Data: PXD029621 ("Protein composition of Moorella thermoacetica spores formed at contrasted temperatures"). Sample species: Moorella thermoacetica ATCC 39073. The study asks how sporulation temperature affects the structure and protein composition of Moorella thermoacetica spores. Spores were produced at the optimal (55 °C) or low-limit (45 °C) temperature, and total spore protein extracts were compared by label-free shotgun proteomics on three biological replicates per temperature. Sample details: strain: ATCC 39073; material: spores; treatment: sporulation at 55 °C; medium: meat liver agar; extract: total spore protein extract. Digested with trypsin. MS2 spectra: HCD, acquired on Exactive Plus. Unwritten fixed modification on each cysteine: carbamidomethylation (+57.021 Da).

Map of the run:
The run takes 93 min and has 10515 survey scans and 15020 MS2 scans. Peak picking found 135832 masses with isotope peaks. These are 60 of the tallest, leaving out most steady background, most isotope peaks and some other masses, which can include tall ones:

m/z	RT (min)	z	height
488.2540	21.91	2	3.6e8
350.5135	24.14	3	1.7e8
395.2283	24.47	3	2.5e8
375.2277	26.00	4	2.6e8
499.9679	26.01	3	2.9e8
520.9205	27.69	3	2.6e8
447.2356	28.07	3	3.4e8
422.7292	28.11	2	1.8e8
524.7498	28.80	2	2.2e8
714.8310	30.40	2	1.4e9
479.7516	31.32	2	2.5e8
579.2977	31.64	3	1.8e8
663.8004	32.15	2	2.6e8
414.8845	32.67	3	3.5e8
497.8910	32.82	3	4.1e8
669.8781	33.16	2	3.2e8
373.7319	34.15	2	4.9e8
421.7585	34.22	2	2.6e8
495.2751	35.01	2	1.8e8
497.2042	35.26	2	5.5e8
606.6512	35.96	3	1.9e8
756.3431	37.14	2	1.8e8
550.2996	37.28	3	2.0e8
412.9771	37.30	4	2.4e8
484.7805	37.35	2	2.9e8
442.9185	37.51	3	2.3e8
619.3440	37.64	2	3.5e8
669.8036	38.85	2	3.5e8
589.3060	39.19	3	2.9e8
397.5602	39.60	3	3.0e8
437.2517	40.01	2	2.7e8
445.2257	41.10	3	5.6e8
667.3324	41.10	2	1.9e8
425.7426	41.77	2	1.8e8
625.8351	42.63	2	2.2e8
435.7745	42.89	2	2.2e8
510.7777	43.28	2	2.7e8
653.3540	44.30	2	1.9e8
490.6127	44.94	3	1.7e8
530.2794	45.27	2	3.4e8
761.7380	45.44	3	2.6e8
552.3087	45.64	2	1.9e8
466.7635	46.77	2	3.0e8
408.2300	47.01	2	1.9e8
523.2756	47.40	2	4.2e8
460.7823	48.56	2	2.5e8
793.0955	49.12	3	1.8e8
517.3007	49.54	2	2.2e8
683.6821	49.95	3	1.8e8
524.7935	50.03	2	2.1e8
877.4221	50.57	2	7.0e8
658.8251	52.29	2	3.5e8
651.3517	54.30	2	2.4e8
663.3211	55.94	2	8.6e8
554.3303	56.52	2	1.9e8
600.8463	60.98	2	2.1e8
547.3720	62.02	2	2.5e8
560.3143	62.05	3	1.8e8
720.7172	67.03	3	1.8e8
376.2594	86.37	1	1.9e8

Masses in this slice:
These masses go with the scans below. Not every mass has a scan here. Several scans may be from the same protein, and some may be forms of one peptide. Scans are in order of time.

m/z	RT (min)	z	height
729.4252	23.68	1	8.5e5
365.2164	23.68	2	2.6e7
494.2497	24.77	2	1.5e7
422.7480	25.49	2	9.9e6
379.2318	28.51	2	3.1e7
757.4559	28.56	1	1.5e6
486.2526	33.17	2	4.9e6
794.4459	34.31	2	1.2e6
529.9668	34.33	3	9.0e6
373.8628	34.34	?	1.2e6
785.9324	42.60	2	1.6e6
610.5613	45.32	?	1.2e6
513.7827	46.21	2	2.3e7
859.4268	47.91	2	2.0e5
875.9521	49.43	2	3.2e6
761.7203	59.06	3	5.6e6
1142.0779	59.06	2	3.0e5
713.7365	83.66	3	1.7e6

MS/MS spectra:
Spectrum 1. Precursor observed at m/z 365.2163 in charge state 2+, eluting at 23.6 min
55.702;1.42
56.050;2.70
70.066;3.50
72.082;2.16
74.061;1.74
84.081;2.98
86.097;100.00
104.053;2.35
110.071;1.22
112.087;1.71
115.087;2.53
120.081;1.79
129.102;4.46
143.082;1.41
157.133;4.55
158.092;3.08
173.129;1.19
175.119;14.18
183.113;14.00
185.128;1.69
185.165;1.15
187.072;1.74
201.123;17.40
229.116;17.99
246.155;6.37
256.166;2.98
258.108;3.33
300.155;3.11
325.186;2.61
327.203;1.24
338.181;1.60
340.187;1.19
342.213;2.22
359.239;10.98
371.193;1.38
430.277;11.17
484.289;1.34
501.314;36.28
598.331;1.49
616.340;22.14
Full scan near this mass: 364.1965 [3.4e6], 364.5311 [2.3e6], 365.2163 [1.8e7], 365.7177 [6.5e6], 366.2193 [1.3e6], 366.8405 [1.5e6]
Assigned peaks: 86.097: imm. L/I, 112.087: imm. R-NH3, 115.087: int. AA-CO, 143.082: int. AA, 157.133: int. AL-CO, 158.092: y1-NH3, 175.119: y1, 185.128: int. AL, 187.072: int. DA, 201.123: a2, 229.116: b2, 246.155: y2, 256.166: int. AAL, 258.108: int. DAA, 300.155: b3, 327.203: int. AALA, 342.213: y3-NH3, 359.239: y3, 371.193: b4, 430.277: y4, 484.289: y5-NH3, 501.314: y5, 598.331: y6-H2O, 616.340: y6
ID: LDAALAR
Certainty: 99%

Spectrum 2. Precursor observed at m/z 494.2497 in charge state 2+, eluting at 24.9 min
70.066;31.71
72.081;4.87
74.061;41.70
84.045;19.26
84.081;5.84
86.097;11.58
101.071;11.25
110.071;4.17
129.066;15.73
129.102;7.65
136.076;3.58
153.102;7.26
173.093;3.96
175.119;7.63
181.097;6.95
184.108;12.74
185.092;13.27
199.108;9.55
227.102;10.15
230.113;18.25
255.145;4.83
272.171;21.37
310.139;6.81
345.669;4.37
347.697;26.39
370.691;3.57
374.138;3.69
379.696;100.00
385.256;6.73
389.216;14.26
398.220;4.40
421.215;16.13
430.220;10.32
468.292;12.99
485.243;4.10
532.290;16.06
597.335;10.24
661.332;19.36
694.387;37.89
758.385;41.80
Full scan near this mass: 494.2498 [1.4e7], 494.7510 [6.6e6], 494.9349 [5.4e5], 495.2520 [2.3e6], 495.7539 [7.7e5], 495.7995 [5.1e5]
Assigned peaks: 70.066: imm. P, 74.061: imm. T, 84.045: imm. E-H2O, 86.097: imm. L/I, 101.071: a2, 129.066: b2, 173.093: int. AT, 175.119: y1, 181.097: int. TP-H2O, 199.108: int. TP, 227.102: int. PE, 230.113: b3, 255.145: y2-NH3, 272.171: y2, 347.697: y6-CH4SO 2+, 370.691: y6-H2O 2+, 374.138: int. PEM(+15.99), 379.696: y6 2+, 385.256: y3, 398.220: y7-CH4SO 2+, 421.215: y7-H2O 2+, 430.220: y7 2+, 468.292: y4-CH4SO, 485.243: precursor-H2O 2+, 532.290: y4, 597.335: y5-CH4SO, 661.332: y5, 694.387: y6-CH4SO, 758.385: y6
ID: GATPEM(+15.99)IPR
Certainty: 99%

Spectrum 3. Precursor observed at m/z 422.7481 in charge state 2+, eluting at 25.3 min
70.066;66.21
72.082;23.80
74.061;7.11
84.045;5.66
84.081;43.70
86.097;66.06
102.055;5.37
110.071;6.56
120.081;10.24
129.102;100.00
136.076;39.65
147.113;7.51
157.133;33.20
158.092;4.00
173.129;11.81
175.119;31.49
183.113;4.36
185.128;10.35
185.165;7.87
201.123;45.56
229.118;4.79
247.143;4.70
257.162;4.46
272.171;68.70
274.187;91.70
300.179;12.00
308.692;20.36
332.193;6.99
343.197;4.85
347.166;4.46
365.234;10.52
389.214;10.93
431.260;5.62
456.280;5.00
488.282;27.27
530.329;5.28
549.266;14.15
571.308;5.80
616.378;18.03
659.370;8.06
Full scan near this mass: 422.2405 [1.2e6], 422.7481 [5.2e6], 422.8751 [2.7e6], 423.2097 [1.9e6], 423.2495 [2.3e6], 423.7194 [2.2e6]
Assigned peaks: 72.082: imm. V, 84.081: imm. K-NH3, 86.097: imm. L/I, 158.092: y1-NH3, 175.119: y1, 201.123: a2, 229.118: b2, 257.162: y2-NH3, 274.187: y2, 300.179: y5-NH3 2+, 308.692: y5 2+, 343.197: int. KVD, 365.234: y6 2+, 389.214: y3, 456.280: b4, 488.282: y4, 571.308: b5, 616.378: y5
ID: DLKVDVR
Certainty: 99%

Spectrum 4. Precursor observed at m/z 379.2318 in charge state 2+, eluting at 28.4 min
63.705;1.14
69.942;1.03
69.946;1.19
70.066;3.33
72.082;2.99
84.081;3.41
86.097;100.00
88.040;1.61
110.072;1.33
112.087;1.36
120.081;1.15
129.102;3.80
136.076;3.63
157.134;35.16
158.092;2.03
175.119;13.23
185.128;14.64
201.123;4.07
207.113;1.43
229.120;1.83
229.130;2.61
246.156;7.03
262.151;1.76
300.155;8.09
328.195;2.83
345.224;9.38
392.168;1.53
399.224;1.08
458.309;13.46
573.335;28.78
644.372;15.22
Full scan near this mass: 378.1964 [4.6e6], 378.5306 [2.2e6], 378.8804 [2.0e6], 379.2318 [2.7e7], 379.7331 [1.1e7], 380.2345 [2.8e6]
Assigned peaks: 72.082: imm. V, 86.097: imm. L/I, 88.040: imm. D, 112.087: imm. R-NH3, 157.134: a2, 158.092: y1-NH3, 175.119: y1, 185.128: b2, 201.123: int. DI-CO, 229.120: int. DI, 229.130: y2-NH3, 246.156: y2, 300.155: b3, 328.195: y3-NH3, 345.224: y3, 399.224: int. ADIV, 458.309: y4, 573.335: y5, 644.372: y6
ID: LADIVAR
Certainty: 98%

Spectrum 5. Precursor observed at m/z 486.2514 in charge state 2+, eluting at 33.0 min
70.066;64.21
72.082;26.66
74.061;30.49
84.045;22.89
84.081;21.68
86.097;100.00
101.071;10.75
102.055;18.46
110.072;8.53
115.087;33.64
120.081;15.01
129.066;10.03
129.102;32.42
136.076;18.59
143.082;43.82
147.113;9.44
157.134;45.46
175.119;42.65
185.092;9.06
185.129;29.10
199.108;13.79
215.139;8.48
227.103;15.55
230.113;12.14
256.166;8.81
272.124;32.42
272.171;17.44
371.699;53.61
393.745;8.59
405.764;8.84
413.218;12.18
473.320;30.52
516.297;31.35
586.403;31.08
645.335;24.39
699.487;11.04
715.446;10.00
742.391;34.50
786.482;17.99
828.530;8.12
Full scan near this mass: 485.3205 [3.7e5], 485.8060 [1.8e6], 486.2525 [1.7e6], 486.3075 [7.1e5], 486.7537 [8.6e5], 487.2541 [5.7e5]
Compared with scan 2, this peptide measures about 16.00 Da lighter. Recurring here: that scan's b2, b3, y1 and y2. Shifted by that mass, divided by the ion's charge: that scan's y4 to 516.297, y5 to 645.335, y6 to 742.391, y6 2+ to 371.699.
Assigned peaks: 70.066: imm. P, 74.061: imm. T, 84.045: imm. E-H2O, 86.097: imm. L/I, 101.071: a2, 102.055: imm. E, 129.066: b2, 175.119: y1, 199.108: int. TP, 227.103: int. PE, 230.113: b3, 272.171: y2, 371.699: y6 2+, 413.218: y7-H2O 2+, 516.297: y4, 645.335: y5, 742.391: y6
ID: GATPEMIPR
Certainty: 99%
Likely interfering peptide: AAEILGLKR [z=2] - 143.082: b2, 272.124: b3, 473.320: y4, 586.403: y5, 699.487: y6, 828.530: y7

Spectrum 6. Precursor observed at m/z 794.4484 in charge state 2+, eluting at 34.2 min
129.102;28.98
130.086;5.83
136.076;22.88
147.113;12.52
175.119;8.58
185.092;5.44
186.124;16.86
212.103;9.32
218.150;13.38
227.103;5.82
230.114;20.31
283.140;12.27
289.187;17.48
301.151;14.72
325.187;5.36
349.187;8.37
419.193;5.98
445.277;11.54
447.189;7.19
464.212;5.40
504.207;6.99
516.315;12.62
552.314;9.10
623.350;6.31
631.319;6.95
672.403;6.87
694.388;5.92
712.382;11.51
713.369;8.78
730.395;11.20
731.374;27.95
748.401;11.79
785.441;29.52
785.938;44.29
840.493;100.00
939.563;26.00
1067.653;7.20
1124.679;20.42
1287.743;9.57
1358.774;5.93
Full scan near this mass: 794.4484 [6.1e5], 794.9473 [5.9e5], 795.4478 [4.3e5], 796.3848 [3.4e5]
Assigned peaks: 129.102: y1-H2O, 130.086: y1-NH3, 136.076: imm. Y, 147.113: y1, 186.124: int. GK, 212.103: b2-H2O, 218.150: y2, 230.114: b2, 283.140: b3-H2O, 289.187: y3, 301.151: b3, 325.187: int. VPAG, 349.187: int. YGK, 445.277: y5, 447.189: b4-NH3, 464.212: b4, 504.207: b5-NH3, 516.315: y6, 631.319: b6-H2O, 672.403: y8, 712.382: b16-H2O 2+, 730.395: b7-H2O, 731.374: b7-NH3, 748.401: b7, 785.441: precursor-H2O 2+, 785.938: precursor-NH3 2+, 840.493: y10, 939.563: y11, 1067.653: y12, 1124.679: y13, 1287.743: y14, 1358.774: y15
ID: QTAYGKVPAGVAGVAAK
Certainty: 99%

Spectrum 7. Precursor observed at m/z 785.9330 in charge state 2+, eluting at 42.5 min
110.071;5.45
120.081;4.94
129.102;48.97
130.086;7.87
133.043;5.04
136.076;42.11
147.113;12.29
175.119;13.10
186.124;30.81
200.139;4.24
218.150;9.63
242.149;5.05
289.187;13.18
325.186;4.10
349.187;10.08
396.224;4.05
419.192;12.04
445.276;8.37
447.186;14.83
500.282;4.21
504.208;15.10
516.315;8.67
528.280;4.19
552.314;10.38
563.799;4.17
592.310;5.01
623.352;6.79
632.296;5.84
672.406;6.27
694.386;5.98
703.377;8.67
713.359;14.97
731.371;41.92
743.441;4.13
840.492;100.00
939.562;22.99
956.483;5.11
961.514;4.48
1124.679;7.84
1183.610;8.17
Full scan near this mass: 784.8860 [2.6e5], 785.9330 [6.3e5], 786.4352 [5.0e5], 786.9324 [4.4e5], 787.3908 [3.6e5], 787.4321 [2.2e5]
Against scan 6, this peptide measures about 17.03 Da lighter. The peaks in common include scan 6's y2, y3, y5, y6, y8, y10, y11 and y13. Moved by the same mass: scan 6's b4 to 447.186, b7 to 731.371.
Assigned peaks: 129.102: y1-H2O, 130.086: y1-NH3, 136.076: imm. Y, 147.113: y1, 186.124: int. GK, 200.139: y2-H2O, 218.150: y2, 242.149: int. VAA, 289.187: y3, 325.186: int. VPAG, 349.187: int. YGK, 396.224: int. PAGVA, 419.192: a4, 445.276: y5, 447.186: b4, 504.208: b5, 516.315: y6, 528.280: b11 2+, 563.799: b12 2+, 592.310: b13 2+, 672.406: y8, 703.377: a7, 713.359: b7-H2O, 731.371: b7, 743.441: y9, 840.492: y10, 939.562: y11, 956.483: b10, 1124.679: y13, 1183.610: b13
ID: (-17.03)-QTAYGKVPAGVAGVAAK
Certainty: 99%

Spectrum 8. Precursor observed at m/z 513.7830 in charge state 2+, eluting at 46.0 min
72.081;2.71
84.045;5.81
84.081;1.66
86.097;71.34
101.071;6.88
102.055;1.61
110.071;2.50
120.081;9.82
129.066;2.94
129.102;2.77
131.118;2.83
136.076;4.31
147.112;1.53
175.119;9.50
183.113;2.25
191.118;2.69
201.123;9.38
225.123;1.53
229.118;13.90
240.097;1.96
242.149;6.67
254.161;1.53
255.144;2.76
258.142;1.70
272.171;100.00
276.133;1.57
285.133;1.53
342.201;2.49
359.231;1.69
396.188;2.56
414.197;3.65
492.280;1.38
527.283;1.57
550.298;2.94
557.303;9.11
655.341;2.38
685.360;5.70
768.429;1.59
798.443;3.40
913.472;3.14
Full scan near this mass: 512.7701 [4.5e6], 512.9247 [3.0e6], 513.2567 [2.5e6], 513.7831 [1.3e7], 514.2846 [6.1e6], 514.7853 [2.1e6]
Assigned peaks: 84.045: imm. Q-NH3, 86.097: imm. L/I, 101.071: imm. Q, 175.119: y1, 201.123: a2, 229.118: b2, 242.149: int. IQ, 254.161: y2-H2O, 255.144: y2-NH3, 272.171: y2, 342.201: b3, 414.197: int. DIQG, 527.283: b5, 557.303: y5, 685.360: y6, 798.443: y7, 913.472: y8
ID: IDIQGLDPR
Certainty: 99%

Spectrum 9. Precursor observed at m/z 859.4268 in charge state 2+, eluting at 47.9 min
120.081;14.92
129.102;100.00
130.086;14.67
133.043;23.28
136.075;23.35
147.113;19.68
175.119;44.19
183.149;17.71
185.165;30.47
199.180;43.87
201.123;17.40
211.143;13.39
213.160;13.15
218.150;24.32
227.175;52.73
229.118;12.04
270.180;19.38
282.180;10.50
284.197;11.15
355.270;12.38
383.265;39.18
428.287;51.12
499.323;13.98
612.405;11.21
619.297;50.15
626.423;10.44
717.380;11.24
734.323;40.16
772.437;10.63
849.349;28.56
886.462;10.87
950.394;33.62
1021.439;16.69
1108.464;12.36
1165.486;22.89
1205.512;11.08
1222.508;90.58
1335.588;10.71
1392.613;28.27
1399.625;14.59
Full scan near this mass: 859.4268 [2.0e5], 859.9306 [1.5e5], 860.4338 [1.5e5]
Assigned peaks: 175.119: y1, 185.165: int. IV-CO, 199.180: a2, 213.160: int. IV, 227.175: b2, 270.180: int. IVG, 355.270: a4, 383.265: b4, 619.297: y7, 734.323: y8, 849.349: y9, 950.394: y10, 1021.439: y11, 1108.464: y12, 1165.486: y13, 1222.508: y14, 1335.588: y15, 1392.613: y16
ID: LIVGIGGSATN(+0.98)DGGAGMAR
Certainty: 99%

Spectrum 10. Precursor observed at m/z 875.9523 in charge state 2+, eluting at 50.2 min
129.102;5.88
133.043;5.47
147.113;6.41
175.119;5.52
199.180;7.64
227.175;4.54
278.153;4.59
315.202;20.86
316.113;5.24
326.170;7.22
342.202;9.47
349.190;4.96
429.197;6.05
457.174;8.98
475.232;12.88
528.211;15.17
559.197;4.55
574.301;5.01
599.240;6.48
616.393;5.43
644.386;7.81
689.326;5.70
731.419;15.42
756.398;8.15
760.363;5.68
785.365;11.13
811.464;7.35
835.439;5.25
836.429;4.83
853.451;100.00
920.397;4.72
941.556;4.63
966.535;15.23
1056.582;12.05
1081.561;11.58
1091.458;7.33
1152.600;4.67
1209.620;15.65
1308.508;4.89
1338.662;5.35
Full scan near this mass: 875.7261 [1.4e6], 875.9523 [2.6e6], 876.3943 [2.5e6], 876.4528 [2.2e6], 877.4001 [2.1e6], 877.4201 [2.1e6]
Assigned peaks: 175.119: y1, 199.180: a2, 227.175: b2, 316.113: int. DAE, 326.170: int. DIP, 342.202: b3, 429.197: int. LDAE, 756.398: y8, 785.365: b8, 835.439: y9-H2O, 836.429: y9-NH3, 853.451: y9, 966.535: y10, 1081.561: y11, 1152.600: y12, 1209.620: y13, 1338.662: y14
ID: LLDAEGADIPPGAGGLER
Certainty: 99%

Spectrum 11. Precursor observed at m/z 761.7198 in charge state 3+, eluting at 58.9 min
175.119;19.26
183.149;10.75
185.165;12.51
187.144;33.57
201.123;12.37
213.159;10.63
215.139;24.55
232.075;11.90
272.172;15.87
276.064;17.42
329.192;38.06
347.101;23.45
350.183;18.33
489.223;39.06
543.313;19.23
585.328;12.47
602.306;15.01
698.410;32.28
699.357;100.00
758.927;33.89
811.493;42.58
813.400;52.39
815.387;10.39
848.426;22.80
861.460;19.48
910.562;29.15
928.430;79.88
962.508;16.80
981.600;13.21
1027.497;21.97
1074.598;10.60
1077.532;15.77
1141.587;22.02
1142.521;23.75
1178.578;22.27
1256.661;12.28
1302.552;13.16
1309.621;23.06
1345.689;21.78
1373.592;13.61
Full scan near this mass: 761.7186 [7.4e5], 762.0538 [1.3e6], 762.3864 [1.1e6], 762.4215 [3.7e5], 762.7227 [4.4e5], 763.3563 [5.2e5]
Assigned peaks: 175.119: y1, 185.165: int. LV-CO, 213.159: int. LV, 232.075: int. AC, 272.172: y2, 276.064: int. CD, 329.192: y3, 347.101: int. ACD, 350.183: y6 2+, 489.223: y4, 585.328: b5, 602.306: y5, 698.410: b6, 699.357: y6, 811.493: b7, 813.400: y7, 910.562: b8, 928.430: y8, 981.600: b9, 1027.497: y9, 1142.521: y10, 1256.661: b11, 1302.552: y11, 1373.592: y12
ID: VKEVEILVACDVDNPLCGPR
Certainty: 99%

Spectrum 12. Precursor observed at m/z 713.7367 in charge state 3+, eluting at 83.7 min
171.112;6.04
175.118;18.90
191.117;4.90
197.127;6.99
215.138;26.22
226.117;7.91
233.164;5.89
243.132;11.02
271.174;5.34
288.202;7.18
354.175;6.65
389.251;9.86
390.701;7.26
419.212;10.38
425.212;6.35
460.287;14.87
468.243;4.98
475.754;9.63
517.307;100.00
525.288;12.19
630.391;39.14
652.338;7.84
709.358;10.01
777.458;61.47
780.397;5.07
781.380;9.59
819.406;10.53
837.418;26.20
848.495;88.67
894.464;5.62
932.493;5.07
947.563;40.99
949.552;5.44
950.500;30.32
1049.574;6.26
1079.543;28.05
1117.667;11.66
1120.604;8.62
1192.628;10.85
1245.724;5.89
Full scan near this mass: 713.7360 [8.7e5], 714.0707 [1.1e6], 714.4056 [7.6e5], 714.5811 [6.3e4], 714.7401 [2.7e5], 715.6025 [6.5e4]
Assigned peaks: 171.112: int. GL, 175.118: y1, 215.138: a2, 226.117: int. PGA, 243.132: b2, 271.174: y2-NH3, 288.202: y2, 354.175: int. PGAGA, 389.251: y3, 425.212: int. PGAGAA, 460.287: y4, 468.243: b5, 517.307: y5, 630.391: y6, 777.458: y7, 781.380: b10, 848.495: y8, 894.464: b11, 947.563: y9, 1079.543: b14, 1117.667: y11, 1192.628: b15, 1245.724: y13
ID: ELPGAGAAGGLGAGLVAFLGATLR
Certainty: 99%

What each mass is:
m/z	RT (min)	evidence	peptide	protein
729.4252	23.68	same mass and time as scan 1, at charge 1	LDAALAR	Glycerate kinase (Q2RLF1)
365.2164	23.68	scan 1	LDAALAR	Glycerate kinase (Q2RLF1)
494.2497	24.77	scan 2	GATPEM(+15.99)IPR	Glycerate kinase (Q2RLF1)
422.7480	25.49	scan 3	DLKVDVR	Glycerate kinase (Q2RLF1)
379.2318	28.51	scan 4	LADIVAR	Glycerate kinase (Q2RLF1)
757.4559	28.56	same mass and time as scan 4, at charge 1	LADIVAR	Glycerate kinase (Q2RLF1)
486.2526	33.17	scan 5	GATPEMIPR	Glycerate kinase (Q2RLF1)
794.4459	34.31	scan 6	QTAYGKVPAGVAGVAAK	Glycerate kinase (Q2RLF1)
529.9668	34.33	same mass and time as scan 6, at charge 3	QTAYGKVPAGVAGVAAK	Glycerate kinase (Q2RLF1)
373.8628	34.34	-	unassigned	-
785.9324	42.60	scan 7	(-17.03)-QTAYGKVPAGVAGVAAK	Glycerate kinase (Q2RLF1)
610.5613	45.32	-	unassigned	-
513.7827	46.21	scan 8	IDIQGLDPR	Glycerate kinase (Q2RLF1)
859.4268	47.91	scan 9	LIVGIGGSATN(+0.98)DGGAGMAR	Glycerate kinase (Q2RLF1)
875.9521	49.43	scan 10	LLDAEGADIPPGAGGLER	Glycerate kinase (Q2RLF1)
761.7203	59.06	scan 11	VKEVEILVACDVDNPLCGPR	Glycerate kinase (Q2RLF1)
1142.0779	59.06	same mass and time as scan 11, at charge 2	VKEVEILVACDVDNPLCGPR	Glycerate kinase (Q2RLF1)
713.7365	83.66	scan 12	ELPGAGAAGGLGAGLVAFLGATLR	Glycerate kinase (Q2RLF1)

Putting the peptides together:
- Scans 1, 2, 3, 4, 5, 6, 7, 8, 9, 10, 11 and 12: 10 peptides of Glycerate kinase (Moth_0404, Q2RLF1). These scans cover residues 130-148, 154-171, 175-203, 214-267 and 300-316 of its 381 residues.